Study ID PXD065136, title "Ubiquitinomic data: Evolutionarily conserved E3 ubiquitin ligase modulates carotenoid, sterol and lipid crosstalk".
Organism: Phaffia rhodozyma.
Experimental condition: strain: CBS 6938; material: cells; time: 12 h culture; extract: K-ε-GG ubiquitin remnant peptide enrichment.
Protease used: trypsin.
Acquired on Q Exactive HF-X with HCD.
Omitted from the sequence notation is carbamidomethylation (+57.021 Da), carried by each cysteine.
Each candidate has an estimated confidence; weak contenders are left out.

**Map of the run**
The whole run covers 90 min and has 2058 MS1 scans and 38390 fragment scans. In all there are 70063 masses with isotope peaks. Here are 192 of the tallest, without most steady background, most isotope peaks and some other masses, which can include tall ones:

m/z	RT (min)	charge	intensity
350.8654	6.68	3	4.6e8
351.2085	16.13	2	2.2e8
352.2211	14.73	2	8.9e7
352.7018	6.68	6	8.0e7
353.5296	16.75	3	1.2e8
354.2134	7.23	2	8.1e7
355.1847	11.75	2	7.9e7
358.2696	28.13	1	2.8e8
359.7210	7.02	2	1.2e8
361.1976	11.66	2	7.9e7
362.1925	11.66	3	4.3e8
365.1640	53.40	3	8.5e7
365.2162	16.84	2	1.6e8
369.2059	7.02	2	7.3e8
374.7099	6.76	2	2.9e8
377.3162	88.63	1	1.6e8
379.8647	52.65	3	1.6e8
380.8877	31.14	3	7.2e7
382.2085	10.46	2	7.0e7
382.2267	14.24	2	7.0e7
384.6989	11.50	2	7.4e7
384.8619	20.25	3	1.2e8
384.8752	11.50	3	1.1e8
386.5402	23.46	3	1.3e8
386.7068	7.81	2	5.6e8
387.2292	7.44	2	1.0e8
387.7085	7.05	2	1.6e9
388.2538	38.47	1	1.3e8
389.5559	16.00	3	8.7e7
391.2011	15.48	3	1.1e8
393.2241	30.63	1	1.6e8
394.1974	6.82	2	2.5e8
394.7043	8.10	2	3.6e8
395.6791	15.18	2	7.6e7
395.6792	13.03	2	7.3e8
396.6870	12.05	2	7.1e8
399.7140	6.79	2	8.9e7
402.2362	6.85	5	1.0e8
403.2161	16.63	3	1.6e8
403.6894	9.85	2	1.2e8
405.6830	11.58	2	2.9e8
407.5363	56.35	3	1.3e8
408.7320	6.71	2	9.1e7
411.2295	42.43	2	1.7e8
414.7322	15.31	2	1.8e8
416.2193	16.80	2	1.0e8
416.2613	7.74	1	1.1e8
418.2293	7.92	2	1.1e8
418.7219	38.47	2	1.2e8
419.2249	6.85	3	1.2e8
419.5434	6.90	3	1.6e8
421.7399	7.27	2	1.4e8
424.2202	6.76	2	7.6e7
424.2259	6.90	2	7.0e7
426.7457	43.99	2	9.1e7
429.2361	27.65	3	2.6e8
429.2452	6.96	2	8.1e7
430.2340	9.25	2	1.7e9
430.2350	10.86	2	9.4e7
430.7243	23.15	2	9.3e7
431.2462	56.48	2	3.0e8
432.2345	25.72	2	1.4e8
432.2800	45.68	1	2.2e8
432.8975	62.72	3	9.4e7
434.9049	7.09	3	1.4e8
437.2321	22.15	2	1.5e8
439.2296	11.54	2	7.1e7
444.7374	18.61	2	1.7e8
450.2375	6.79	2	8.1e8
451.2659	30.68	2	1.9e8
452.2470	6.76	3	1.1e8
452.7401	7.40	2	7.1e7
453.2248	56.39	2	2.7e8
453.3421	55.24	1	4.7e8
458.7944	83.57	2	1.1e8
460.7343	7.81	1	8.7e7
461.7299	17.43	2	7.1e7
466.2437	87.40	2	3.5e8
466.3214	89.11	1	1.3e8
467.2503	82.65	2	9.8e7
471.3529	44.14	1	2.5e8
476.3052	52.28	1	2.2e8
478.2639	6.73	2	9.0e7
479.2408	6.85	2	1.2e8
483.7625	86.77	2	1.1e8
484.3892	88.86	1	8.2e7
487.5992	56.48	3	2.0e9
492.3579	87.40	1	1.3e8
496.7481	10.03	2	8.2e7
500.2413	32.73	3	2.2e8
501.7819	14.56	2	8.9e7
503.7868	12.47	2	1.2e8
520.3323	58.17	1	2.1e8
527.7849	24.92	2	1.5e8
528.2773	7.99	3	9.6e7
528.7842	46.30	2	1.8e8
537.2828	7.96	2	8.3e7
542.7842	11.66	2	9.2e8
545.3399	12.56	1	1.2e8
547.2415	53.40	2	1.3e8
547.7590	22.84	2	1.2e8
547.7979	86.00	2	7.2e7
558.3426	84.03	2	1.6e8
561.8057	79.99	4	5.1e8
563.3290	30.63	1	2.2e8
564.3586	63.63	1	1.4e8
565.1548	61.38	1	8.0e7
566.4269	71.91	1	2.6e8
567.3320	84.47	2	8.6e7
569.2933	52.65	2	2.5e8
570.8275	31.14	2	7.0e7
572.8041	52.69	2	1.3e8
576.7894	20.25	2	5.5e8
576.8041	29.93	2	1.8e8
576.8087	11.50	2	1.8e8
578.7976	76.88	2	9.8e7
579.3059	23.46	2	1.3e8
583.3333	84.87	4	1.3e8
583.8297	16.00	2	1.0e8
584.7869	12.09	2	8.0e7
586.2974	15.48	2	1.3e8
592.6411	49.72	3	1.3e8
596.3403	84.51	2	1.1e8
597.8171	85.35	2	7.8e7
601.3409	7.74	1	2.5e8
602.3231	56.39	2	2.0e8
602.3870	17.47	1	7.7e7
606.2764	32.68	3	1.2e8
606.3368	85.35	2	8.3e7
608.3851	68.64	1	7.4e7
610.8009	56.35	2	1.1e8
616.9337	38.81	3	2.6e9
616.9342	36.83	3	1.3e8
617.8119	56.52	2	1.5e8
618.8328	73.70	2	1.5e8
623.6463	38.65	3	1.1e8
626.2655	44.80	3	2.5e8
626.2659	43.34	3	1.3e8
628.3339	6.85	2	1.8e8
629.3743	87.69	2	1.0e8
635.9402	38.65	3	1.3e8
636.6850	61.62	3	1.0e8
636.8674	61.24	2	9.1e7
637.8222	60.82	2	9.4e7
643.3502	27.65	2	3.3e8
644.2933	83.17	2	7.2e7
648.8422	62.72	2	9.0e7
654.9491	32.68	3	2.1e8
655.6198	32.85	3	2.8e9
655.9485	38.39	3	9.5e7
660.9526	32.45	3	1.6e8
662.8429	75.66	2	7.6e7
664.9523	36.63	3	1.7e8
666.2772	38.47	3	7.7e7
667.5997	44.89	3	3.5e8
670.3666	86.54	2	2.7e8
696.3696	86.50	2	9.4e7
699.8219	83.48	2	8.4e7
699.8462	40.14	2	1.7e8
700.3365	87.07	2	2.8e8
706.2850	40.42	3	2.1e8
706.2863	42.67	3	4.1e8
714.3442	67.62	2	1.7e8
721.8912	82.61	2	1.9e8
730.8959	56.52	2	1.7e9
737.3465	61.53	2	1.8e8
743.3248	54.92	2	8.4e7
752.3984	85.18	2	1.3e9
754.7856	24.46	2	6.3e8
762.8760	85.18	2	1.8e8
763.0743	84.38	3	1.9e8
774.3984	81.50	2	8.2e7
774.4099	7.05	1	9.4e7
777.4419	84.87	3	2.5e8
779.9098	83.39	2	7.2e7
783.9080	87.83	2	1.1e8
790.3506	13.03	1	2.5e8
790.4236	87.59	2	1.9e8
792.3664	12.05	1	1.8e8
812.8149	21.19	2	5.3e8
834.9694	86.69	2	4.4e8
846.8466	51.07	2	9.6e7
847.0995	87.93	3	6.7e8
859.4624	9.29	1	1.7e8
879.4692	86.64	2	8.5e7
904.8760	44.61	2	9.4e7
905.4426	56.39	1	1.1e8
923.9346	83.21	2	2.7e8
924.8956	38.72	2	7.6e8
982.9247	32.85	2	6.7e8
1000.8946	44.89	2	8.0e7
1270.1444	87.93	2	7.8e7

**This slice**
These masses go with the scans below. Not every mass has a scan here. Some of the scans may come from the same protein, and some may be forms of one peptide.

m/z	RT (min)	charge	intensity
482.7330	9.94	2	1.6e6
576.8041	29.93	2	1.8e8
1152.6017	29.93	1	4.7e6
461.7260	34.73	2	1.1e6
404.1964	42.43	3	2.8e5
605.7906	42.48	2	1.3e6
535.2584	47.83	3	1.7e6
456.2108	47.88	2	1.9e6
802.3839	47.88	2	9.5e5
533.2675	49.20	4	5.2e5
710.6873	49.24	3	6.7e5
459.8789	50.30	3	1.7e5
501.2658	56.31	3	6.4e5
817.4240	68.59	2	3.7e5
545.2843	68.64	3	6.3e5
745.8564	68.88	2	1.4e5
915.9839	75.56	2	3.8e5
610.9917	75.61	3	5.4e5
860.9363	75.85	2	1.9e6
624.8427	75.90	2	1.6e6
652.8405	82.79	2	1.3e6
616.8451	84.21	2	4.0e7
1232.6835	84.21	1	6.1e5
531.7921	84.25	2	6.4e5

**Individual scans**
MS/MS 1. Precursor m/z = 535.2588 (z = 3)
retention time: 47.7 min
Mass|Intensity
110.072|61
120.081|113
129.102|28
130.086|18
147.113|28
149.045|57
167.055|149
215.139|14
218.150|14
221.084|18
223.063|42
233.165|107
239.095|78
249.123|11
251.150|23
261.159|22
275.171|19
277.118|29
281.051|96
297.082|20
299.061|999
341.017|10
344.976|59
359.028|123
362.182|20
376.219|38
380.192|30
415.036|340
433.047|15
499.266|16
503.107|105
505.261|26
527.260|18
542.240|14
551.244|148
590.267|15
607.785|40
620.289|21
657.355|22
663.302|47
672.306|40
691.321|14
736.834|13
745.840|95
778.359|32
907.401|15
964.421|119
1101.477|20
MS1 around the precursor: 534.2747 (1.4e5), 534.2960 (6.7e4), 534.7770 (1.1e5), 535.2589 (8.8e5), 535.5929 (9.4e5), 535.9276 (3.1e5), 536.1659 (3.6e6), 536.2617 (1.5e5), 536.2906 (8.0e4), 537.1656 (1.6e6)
Labelled peaks:
551.244  y11 2+
964.421  y10
120.081  imm. F
233.165  a2
745.840  y14 2+
110.072  imm. H
663.302  y13-H2O 2+
672.306  y13 2+
607.785  y12 2+
376.219  y4
778.359  y8
380.192  int ELH
129.102  y1-H2O
147.113  y1
505.261  y5
261.159  b2
620.289  y6
362.182  int ELH-H2O
1101.477  y11
275.171  y3
527.260  int FELH
130.086  y1-NH3
907.401  y9
542.240  y11-H2O 2+
691.321  y7
218.150  y2
736.834  y14-H2O 2+
Proposed peptide: LFELHGESADETGAK
Reliability: 99%
Protein: Small ribosomal subunit protein eS1 (RPS1, A0A0F7SNW6, Phaffia rhodozyma)

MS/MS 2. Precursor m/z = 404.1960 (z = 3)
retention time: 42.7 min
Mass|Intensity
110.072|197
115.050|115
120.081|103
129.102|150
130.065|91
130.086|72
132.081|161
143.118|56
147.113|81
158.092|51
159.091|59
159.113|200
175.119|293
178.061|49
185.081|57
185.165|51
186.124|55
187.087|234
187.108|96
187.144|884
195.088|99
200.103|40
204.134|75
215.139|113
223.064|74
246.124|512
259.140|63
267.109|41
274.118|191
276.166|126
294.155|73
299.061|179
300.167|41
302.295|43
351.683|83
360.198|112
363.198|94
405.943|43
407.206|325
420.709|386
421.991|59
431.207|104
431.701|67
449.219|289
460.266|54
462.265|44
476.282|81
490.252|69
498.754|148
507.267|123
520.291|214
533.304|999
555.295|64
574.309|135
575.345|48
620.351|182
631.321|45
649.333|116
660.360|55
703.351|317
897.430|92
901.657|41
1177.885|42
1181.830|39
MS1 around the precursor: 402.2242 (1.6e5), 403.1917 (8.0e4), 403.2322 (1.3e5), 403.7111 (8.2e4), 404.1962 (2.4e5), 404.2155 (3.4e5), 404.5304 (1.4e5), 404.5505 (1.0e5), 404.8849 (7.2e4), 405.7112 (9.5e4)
Labelled peaks:
407.206  y3
175.119  y1
520.291  y4
276.166  y2
649.333  y5
431.207  b3
259.140  y2-NH3
158.092  y1-NH3
631.321  y5-H2O
300.167  b2
Proposed peptide: GK[GG]MMEIMTR
Reliability: 99%
Protein: Small ribosomal subunit protein eS1 (RPS1, A0A0F7SNW6, Phaffia rhodozyma)
Probable second peptide in the scan: TLVGHENWVR [z=3] - b2 215.139, y3 460.266, y4 574.309, y5 703.351, y7 897.430

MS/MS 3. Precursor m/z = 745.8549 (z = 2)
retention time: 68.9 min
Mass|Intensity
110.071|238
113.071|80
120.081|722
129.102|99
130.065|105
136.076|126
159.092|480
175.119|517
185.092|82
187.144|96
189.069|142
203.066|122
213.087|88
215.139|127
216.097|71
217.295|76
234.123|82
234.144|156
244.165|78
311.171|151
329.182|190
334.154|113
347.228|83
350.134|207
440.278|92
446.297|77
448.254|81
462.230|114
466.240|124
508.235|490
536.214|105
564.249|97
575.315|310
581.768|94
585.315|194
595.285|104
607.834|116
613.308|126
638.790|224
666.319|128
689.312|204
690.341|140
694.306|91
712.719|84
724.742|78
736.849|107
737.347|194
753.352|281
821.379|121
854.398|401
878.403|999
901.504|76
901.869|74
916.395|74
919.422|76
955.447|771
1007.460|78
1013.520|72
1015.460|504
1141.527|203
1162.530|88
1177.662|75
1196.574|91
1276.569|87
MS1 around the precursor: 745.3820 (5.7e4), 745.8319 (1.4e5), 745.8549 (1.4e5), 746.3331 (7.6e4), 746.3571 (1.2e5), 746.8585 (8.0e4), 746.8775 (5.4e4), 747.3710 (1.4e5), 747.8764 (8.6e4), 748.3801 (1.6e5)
Labelled peaks:
878.403  y8
120.081  imm. F
175.119  y1
1015.460  y9
508.235  y9 2+
575.315  y5
110.071  imm. H
638.790  y11 2+
689.312  y12 2+
737.347  precursor-NH3 2+
585.315  a5
329.182  b3
311.171  b3-H2O
189.069  int GM
690.341  y6
215.139  b2
613.308  b5
821.379  y7
462.230  y4
736.849  precursor-H2O 2+
187.144  a2
581.768  y10 2+
1162.530  y10
1276.569  y11
916.395  b8
216.097  int TN
Proposed peptide: LTNFHGMDITADR
Reliability: 99%
Protein: Small ribosomal subunit protein eS1 (RPS1, A0A0F7SNW6, Phaffia rhodozyma)

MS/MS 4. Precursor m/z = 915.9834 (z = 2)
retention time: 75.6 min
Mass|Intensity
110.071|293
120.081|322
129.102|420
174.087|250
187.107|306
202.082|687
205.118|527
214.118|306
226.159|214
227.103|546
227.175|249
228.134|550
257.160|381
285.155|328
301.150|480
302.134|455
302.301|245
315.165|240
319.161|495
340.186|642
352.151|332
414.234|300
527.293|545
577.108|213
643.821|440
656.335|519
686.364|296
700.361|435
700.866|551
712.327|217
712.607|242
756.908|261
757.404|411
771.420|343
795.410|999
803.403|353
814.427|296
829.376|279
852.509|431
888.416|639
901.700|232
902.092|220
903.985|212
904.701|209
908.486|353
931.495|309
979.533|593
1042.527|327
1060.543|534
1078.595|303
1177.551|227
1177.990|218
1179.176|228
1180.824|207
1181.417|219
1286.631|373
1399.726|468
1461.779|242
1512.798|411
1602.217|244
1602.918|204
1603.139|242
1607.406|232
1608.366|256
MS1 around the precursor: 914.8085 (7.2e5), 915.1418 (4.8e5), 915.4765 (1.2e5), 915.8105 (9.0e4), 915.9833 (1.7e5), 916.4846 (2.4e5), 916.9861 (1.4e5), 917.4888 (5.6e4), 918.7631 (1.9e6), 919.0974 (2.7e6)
Labelled peaks:
202.082  int NS
340.186  int PEI
700.866  b12 2+ M+1
228.134  int LN
227.103  int EP
527.293  b5
1060.543  b9
205.118  y2
656.335  b6
319.161  y3
301.150  y3-H2O
1399.726  b12
302.134  y3-NH3
643.821  b11 2+
700.361  b12 2+
129.102  a2
757.404  b13 2+ M+1
1512.798  b13
257.160  a4
1286.631  b11
803.403  b7
771.420  y7
285.155  b4
1042.527  b9-H2O
120.081  imm. F
931.495  b8
214.118  b3
187.107  y2-H2O
414.234  y4-H2O
756.908  b13 2+
174.087  int NS-CO
227.175  int IL
315.165  int LNS
Proposed peptide: VGGAK[GG]EFKEPEILNSV
Reliability: 90%
Could also be: VGGAKEFK[GG]EPEILNSV (prob. 5%)
Protein: Small ribosomal subunit protein eS1 (RPS1, A0A0F7SNW6, Phaffia rhodozyma)

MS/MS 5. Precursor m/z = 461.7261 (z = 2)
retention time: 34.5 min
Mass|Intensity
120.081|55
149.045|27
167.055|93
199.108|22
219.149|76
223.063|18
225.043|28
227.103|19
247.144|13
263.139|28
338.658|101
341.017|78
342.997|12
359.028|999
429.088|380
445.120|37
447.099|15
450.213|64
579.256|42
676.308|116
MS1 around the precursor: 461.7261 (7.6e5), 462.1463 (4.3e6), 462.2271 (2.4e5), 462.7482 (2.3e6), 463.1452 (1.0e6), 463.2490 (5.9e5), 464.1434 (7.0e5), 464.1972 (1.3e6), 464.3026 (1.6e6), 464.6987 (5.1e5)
Labelled peaks:
676.308  y6
338.658  y6 2+
219.149  a2
450.213  y4
120.081  imm. F
579.256  y5
247.144  b2
Proposed peptide: FVPESMGR
Reliability: 90%
Protein: Small ribosomal subunit protein eS1 (RPS1, A0A0F7SNW6, Phaffia rhodozyma)

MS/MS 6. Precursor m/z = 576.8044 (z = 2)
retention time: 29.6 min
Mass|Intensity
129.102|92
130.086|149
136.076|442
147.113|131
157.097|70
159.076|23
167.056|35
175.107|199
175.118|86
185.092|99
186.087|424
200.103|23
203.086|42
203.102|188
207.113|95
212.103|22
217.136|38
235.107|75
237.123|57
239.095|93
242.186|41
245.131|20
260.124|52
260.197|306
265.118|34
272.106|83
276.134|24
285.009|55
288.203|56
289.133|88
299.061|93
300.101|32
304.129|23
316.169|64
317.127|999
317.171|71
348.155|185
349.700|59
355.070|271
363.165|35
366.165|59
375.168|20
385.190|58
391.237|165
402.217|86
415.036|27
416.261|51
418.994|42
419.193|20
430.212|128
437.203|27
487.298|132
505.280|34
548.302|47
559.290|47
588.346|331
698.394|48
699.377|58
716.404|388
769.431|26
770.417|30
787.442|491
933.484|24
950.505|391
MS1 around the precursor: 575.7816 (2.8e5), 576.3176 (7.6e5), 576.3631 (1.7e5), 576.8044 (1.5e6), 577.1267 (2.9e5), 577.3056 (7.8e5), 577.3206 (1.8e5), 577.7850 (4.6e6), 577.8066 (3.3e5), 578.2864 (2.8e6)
Labelled peaks:
787.442  y7
136.076  imm. Y
950.505  y8
716.404  y6
588.346  y5
175.107  a2
203.102  b2
348.155  b3-H2O
487.298  y4
185.092  b2-H2O
207.113  int YA-CO
175.118  y1
235.107  int YA
366.165  b3
349.700  y6-H2O 2+
699.377  y6-NH3
237.123  int TY-CO
288.203  y2
416.261  y3
698.394  y6-H2O
363.165  int YAQ
265.118  int TY
770.417  y7-NH3
437.203  b4
769.431  y7-H2O
933.484  y8-NH3
200.103  int AQ
419.193  b4-H2O
Proposed peptide: TTYAQTAQIR
Reliability: 99%
Protein: Small ribosomal subunit protein eS1 (RPS1, A0A0F7SNW6, Phaffia rhodozyma)

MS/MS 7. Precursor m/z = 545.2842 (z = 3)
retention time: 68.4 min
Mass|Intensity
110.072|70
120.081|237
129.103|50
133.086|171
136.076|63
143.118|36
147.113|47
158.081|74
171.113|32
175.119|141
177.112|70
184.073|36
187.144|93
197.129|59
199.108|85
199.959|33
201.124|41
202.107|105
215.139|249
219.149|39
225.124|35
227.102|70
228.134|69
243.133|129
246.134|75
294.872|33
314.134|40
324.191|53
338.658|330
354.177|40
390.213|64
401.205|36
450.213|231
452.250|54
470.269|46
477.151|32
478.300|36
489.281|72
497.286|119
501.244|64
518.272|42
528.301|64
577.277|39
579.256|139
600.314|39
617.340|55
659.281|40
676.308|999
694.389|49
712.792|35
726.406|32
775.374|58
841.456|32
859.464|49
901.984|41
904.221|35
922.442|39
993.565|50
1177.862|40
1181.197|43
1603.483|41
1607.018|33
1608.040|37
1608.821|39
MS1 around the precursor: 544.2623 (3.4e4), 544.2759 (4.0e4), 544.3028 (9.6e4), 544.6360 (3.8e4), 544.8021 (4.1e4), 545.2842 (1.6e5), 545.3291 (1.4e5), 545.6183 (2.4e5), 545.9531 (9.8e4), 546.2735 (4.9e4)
Against scan 5, this peptide measures about 711.39 Da heavier. Shared peaks include scan 5's y4, y5, y6 and y6 2+.
Labelled peaks:
676.308  y6
338.658  y6 2+
215.139  a2
120.081  imm. F
450.213  y4
175.119  y1
579.256  y5
243.133  b2
199.108  int PE-CO
489.281  int K[GG]FV
227.102  int PE
228.134  int VQ
390.213  int K[GG]F
528.301  b8 2+
197.129  int VP
775.374  y7
617.340  int VQK[GG]F
452.250  b4-H2O
324.191  b3-H2O
694.389  b5-H2O
859.464  b6
470.269  int VQK[GG]
518.272  int QK[GG]F
314.134  int PES
659.281  y6-NH3
922.442  y8
225.124  b2-H2O
841.456  b6-H2O
Proposed peptide: ELVQK[GG]FVPESMGR
Reliability: 99%
Protein: Small ribosomal subunit protein eS1 (RPS1, A0A0F7SNW6, Phaffia rhodozyma)

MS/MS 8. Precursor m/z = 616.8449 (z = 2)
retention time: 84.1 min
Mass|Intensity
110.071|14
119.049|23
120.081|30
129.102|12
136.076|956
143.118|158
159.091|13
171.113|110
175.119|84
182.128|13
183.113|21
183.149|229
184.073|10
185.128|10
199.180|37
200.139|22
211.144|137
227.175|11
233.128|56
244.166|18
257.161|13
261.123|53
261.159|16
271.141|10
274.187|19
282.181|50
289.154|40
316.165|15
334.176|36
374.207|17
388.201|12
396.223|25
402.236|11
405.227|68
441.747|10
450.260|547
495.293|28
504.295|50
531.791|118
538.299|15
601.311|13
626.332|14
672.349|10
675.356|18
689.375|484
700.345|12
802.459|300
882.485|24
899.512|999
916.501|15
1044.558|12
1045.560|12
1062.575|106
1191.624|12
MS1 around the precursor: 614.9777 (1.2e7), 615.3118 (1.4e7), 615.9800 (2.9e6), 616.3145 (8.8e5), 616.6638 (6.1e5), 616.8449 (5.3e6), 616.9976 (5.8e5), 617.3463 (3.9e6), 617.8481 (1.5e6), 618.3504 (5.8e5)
Labelled peaks:
899.512  y8
136.076  imm. Y
450.260  y8 2+
689.375  y6
802.459  y7
183.149  int PL-CO
143.118  a2
211.144  int PL
531.791  y9 2+
171.113  b2
1062.575  y9
175.119  y1
405.227  y3
233.128  int YP-CO
261.123  int YP
282.181  int PLA
504.295  y4
334.176  b3
495.293  int PLANV
396.223  int PLAN
882.485  y8-NH3
274.187  y2
374.207  int IYP
316.165  b3-H2O
626.332  int PLANVM
601.311  y5-NH3
257.161  y2-NH3
388.201  y3-NH3
441.747  y8-NH3 2+
672.349  y6-NH3
185.128  int LA
Proposed peptide: GIYPLANVMVR
Reliability: 99%
Protein: Small ribosomal subunit protein eS1 (RPS1, A0A0F7SNW6, Phaffia rhodozyma)

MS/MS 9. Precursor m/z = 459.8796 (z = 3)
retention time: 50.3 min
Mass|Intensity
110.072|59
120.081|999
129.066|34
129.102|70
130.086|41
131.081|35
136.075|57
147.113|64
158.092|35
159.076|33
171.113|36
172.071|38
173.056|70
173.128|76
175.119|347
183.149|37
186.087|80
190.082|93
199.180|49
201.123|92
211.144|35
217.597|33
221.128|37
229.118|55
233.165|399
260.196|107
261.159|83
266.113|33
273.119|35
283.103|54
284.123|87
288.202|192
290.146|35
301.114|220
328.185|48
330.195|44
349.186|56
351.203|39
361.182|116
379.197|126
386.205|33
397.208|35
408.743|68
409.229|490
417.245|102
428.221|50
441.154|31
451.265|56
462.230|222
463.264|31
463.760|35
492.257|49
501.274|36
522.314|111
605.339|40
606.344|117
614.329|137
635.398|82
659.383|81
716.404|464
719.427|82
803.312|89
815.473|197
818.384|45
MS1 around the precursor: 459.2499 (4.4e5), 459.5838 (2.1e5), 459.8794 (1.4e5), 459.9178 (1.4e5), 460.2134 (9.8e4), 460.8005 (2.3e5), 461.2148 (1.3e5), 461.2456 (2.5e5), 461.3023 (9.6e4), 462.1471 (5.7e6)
Compared with scan 3, this peptide measures about 113.08 Da lighter. The peaks in common include that scan's y1 and y4. Shifted by that mass: scan 3's b8 to 803.312 (b7 here).
Labelled peaks:
120.081  imm. F
175.119  y1
462.230  y4
361.182  y3
803.312  b7
110.072  imm. H
273.119  y2-NH3
290.146  y2
158.092  y1-NH3
441.154  int HGMD
Proposed peptide: TNFHGMDITADR
Reliability: 75%
Protein: Small ribosomal subunit protein eS1 (RPS1, A0A0F7SNW6, Phaffia rhodozyma), if the peptide is right

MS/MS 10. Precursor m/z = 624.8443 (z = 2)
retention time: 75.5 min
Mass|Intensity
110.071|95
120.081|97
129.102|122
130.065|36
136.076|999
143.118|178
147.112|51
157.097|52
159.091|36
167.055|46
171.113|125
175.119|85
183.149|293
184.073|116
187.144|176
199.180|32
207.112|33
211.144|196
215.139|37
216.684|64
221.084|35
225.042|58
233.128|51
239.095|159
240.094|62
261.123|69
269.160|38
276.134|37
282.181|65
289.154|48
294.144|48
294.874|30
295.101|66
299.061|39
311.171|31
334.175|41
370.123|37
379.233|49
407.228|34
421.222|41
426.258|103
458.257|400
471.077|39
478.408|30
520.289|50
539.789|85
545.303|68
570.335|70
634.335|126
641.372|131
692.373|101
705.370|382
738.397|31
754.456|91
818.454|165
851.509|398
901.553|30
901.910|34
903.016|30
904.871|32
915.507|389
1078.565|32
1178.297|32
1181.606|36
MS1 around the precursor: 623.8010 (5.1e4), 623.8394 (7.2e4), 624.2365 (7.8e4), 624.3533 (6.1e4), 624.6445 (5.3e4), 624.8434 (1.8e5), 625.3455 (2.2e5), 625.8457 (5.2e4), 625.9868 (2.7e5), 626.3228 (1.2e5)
Compared with scan 8, the neutral mass is about 16.00 Da heavier. Shared peaks include scan 8's b2, b3 and y1. Moved by the same mass: that scan's y3 to 421.222, y4 to 520.289, y6 to 705.370, y7 to 818.454, y8 to 915.507.
Labelled peaks:
136.076  imm. Y
458.257  y8 2+
851.509  y8-CH4SO
915.507  y8
705.370  y6
183.149  int PL-CO
211.144  int PL
143.118  a2
818.454  y7
641.372  y6-CH4SO
634.335  y5
171.113  b2
426.258  y8-CH4SO 2+
754.456  y7-CH4SO
539.789  y9 2+
175.119  y1
570.335  y5-CH4SO
261.123  int YP
282.181  int PLA
233.128  int YP-CO
520.289  y4
334.175  b3
421.222  y3
1078.565  y9
Proposed peptide: GIYPLANVM[Oxidation]VR
Reliability: 99%
Protein: Small ribosomal subunit protein eS1 (RPS1, A0A0F7SNW6, Phaffia rhodozyma)

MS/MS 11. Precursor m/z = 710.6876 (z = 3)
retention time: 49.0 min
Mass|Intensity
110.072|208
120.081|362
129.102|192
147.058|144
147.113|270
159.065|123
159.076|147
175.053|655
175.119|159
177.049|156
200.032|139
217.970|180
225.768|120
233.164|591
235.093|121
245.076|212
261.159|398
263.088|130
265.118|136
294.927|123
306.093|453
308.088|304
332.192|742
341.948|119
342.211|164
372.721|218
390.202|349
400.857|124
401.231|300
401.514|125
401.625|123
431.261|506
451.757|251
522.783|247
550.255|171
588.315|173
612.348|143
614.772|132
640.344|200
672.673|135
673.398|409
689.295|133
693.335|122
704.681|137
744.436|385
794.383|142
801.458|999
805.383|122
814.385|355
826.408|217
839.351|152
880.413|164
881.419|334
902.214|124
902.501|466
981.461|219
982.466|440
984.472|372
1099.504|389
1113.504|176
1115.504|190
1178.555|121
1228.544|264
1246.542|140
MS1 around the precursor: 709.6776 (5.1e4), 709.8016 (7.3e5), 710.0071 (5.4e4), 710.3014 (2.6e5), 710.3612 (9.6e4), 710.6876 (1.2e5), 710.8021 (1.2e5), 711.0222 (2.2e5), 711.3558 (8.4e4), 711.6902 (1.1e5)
Compared with scan 1, this peptide measures about 526.29 Da heavier. Shared peaks include scan 1's b2 and y1. Moved by the same mass, divided by the ion's charge: that scan's y2 to 744.436 (y7 here), y3 to 801.458 (y8 here), y4 to 902.501 (y9 here), y11 2+ to 814.385 (y16 2+ here).
Labelled peaks:
801.458  y8
332.192  y4
233.164  a2
431.261  y5
902.501  y9
673.398  y6
261.159  b2
1099.504  b10
744.436  y7
984.472  b9
120.081  imm. F
814.385  y16 2+
390.202  b3
401.231  y8 2+
147.113  y1
1228.544  b11
451.757  y9 2+
372.721  y7 2+
826.408  b7
245.076  int DE
110.072  imm. H
640.344  b5
129.102  y1-H2O
550.255  b10 2+
342.211  int K[GG]V
159.076  int SA
612.348  a5
704.681  precursor-H2O 3+
614.772  b11 2+
805.383  y16-H2O 2+
Proposed peptide: LFELHGESADETGAK[GG]VGGAK
Reliability: 99%
Protein: Small ribosomal subunit protein eS1 (RPS1, A0A0F7SNW6, Phaffia rhodozyma)

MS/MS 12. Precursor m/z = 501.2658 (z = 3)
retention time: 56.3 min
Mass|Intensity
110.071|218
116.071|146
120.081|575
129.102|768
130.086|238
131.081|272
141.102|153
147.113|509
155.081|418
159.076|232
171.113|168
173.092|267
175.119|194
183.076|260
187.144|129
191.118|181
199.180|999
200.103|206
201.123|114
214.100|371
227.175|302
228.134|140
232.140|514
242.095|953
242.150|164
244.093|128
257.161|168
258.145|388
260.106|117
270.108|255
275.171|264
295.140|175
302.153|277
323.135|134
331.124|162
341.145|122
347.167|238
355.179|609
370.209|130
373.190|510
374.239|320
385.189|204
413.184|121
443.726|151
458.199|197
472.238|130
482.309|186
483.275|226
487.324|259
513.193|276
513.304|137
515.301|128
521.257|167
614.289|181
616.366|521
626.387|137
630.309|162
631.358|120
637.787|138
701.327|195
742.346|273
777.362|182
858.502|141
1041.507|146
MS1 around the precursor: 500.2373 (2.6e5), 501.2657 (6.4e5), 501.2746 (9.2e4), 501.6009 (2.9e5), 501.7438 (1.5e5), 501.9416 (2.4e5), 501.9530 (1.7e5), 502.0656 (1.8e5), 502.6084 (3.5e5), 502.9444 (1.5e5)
Labelled peaks:
129.102  y1-H2O
616.366  y5
147.113  y1
258.145  y2-NH3
374.239  y3
513.193  b6-H2O
173.092  a2
275.171  y2
183.076  b2-H2O
487.324  y4
270.108  b3-H2O
130.086  y1-NH3
257.161  y2-H2O
331.124  int SAGD
858.502  y6
244.093  int AGD
341.145  b4-H2O
Proposed peptide: EASAGDLK[GG]ELVQK
Reliability: 99%
Protein: Small ribosomal subunit protein eS1 (RPS1, A0A0F7SNW6, Phaffia rhodozyma)

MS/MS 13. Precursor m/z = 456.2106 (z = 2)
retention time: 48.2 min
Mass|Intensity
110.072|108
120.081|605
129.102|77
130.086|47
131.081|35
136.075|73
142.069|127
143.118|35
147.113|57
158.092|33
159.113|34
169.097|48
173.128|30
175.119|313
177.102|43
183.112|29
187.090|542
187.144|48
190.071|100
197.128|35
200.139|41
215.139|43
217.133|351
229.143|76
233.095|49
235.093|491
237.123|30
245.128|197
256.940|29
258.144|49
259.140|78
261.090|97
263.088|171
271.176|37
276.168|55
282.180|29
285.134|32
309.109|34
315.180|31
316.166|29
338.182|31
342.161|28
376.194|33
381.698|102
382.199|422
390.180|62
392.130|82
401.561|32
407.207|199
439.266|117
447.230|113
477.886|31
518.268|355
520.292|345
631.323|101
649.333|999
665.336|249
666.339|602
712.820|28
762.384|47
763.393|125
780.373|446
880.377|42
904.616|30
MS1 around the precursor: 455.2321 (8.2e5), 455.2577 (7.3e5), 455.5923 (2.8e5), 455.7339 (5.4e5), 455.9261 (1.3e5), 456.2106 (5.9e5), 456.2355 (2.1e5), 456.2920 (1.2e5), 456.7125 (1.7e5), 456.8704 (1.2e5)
Relative to scan 2, the neutral mass is about 299.16 Da lighter. Recurring here: that scan's y1, y2, y3, y4 and y5.
Labelled peaks:
649.333  y5
235.093  a2
780.373  y6
520.292  y4
175.119  y1
407.207  y3
263.088  b2
631.323  y5-H2O
392.130  b3
259.140  y2-NH3
390.180  y3-NH3
276.168  y2
158.092  y1-NH3
316.166  y5-H2O 2+
Proposed peptide: MMEIMTR
Reliability: 99%
Protein: Small ribosomal subunit protein eS1 (RPS1, A0A0F7SNW6, Phaffia rhodozyma)

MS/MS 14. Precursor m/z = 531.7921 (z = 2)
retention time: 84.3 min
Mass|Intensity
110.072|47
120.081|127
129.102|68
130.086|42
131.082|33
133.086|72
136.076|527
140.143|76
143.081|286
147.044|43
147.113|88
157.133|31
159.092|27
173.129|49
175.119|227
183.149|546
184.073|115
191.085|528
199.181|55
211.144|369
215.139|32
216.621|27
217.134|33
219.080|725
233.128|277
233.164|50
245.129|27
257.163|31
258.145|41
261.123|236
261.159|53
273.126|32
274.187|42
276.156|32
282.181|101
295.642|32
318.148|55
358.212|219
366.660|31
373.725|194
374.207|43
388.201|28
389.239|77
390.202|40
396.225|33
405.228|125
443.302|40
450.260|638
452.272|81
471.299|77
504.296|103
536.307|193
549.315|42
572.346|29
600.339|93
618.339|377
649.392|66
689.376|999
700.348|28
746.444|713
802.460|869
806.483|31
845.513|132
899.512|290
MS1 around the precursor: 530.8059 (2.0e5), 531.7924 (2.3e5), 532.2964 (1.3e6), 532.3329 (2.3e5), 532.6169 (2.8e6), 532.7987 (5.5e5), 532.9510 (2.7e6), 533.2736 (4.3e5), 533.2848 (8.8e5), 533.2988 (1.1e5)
Compared with scan 8, this peptide measures about 170.11 Da lighter. The peaks in common include scan 8's y1, y2, y3, y4, y6, y7, y8 and y8 2+.
Labelled peaks:
689.376  y6
802.460  y7
450.260  y8 2+
183.149  int PL-CO
136.076  imm. Y
618.339  y5
211.144  int PL
899.512  y8
233.128  a2
261.123  b2
175.119  y1
405.228  y3
504.296  y4
282.181  int PLA
374.207  b3
274.187  y2
396.225  int PLAN
257.163  y2-NH3
388.201  y3-NH3
Proposed peptide: YPLANVMVR
Reliability: 99%
Protein: Small ribosomal subunit protein eS1 (RPS1, A0A0F7SNW6, Phaffia rhodozyma)

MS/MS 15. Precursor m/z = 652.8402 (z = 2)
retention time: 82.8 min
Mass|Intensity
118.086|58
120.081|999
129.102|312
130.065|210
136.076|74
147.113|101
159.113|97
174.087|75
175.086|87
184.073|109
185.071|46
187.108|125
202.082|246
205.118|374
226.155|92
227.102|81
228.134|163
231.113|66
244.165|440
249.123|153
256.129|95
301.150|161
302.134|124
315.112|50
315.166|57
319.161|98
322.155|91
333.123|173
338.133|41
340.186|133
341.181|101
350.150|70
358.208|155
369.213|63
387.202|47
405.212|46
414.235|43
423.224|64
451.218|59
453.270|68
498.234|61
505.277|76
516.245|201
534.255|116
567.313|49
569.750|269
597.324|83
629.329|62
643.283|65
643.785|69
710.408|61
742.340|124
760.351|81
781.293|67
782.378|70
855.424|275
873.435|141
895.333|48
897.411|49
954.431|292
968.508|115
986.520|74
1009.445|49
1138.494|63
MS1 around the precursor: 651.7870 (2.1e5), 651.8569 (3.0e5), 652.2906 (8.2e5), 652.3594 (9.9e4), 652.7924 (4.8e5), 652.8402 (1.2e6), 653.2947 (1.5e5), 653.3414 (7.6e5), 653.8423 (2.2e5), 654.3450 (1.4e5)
Against scan 4, the neutral mass is about 526.29 Da lighter. Shared peaks include that scan's y2 and y3. Shifted by that mass: scan 4's b8 to 405.212 (b3 here), b9 to 534.255 (b4 here), b11 to 760.351 (b6 here), b12 to 873.435 (b7 here), b13 to 986.520 (b8 here).
Labelled peaks:
120.081  imm. F
205.118  y2
855.424  b7-H2O
202.082  int NS
516.245  b4-H2O
228.134  int LN
301.150  y3-H2O
249.123  a2
873.435  b7
340.186  int PEI
187.108  y2-H2O
742.340  b6-H2O
302.134  y3-NH3
534.255  b4
968.508  b8-H2O
184.073  int NS-H2O
319.161  y3
227.102  int EP
760.351  b6
174.087  int NS-CO
986.520  b8
453.270  int PEIL
118.086  y1
315.166  int LNS
567.313  int PEILN
387.202  b3-H2O
405.212  b3
414.235  y4-H2O
Proposed peptide: EFKEPEILNSV
Reliability: 99%
Protein: Small ribosomal subunit protein eS1 (RPS1, A0A0F7SNW6, Phaffia rhodozyma)

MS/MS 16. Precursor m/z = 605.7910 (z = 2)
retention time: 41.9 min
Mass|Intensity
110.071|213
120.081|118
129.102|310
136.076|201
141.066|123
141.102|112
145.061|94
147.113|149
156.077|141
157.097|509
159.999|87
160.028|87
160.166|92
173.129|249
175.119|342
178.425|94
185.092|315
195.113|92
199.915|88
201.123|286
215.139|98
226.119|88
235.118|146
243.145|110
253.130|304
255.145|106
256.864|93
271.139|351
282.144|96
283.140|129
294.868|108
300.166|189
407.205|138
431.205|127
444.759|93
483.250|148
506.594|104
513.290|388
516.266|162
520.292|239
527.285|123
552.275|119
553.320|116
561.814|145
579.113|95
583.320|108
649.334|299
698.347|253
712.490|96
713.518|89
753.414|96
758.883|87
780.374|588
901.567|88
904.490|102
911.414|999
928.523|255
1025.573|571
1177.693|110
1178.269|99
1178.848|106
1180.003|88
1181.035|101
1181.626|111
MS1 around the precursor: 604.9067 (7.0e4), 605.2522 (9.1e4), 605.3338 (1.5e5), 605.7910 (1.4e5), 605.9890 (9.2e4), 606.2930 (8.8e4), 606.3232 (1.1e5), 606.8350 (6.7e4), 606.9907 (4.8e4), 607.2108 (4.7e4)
Same neutral mass as scan 2, in a different charge state. The peaks in common include that scan's b2, b3, y1, y3, y4 and y5.
Labelled peaks:
911.414  y7
780.374  y6
175.119  y1
649.334  y5
520.292  y4
300.166  b2
407.205  y3
283.140  b2-NH3
431.205  b3
Proposed peptide: GK[GG]MMEIMTR
Reliability: 99%
Protein: Small ribosomal subunit protein eS1 (RPS1, A0A0F7SNW6, Phaffia rhodozyma)

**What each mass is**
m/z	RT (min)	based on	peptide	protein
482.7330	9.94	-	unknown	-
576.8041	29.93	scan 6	TTYAQTAQIR	RPS1
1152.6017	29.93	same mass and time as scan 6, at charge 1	TTYAQTAQIR	RPS1
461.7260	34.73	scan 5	FVPESMGR	RPS1
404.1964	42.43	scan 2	GK[GG]MMEIMTR	RPS1
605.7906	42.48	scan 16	GK[GG]MMEIMTR	RPS1
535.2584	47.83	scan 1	LFELHGESADETGAK	RPS1
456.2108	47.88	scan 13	MMEIMTR	RPS1
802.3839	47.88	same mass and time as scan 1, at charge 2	LFELHGESADETGAK	RPS1
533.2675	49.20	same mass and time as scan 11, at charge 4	LFELHGESADETGAK[GG]VGGAK	RPS1
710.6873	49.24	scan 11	LFELHGESADETGAK[GG]VGGAK	RPS1
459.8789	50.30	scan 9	TNFHGMDITADR (uncertain)	RPS1, if the peptide is right
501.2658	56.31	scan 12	EASAGDLK[GG]ELVQK	RPS1
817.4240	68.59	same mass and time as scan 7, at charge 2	ELVQK[GG]FVPESMGR	RPS1
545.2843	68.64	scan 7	ELVQK[GG]FVPESMGR	RPS1
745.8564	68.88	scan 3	LTNFHGMDITADR	RPS1
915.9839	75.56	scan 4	VGGAK[GG]EFKEPEILNSV (site uncertain)	RPS1
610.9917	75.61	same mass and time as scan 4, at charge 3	VGGAK[GG]EFKEPEILNSV (site uncertain)	RPS1
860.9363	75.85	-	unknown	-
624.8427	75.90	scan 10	GIYPLANVM[Oxidation]VR	RPS1
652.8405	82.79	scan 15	EFKEPEILNSV	RPS1
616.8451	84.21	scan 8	GIYPLANVMVR	RPS1
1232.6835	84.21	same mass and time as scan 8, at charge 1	GIYPLANVMVR	RPS1
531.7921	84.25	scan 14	YPLANVMVR	RPS1

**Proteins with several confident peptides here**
- Scans 1, 2, 3, 4, 5, 6, 7, 8, 10, 11, 12, 13, 14, 15 and 16: 13 peptides of Small ribosomal subunit protein eS1 (RPS1, A0A0F7SNW6, Phaffia rhodozyma). These scans cover residues 97-109, 153-162, 166-195, 203-213 and 228-258 of its 258 residues. Scan 9 may belong here too.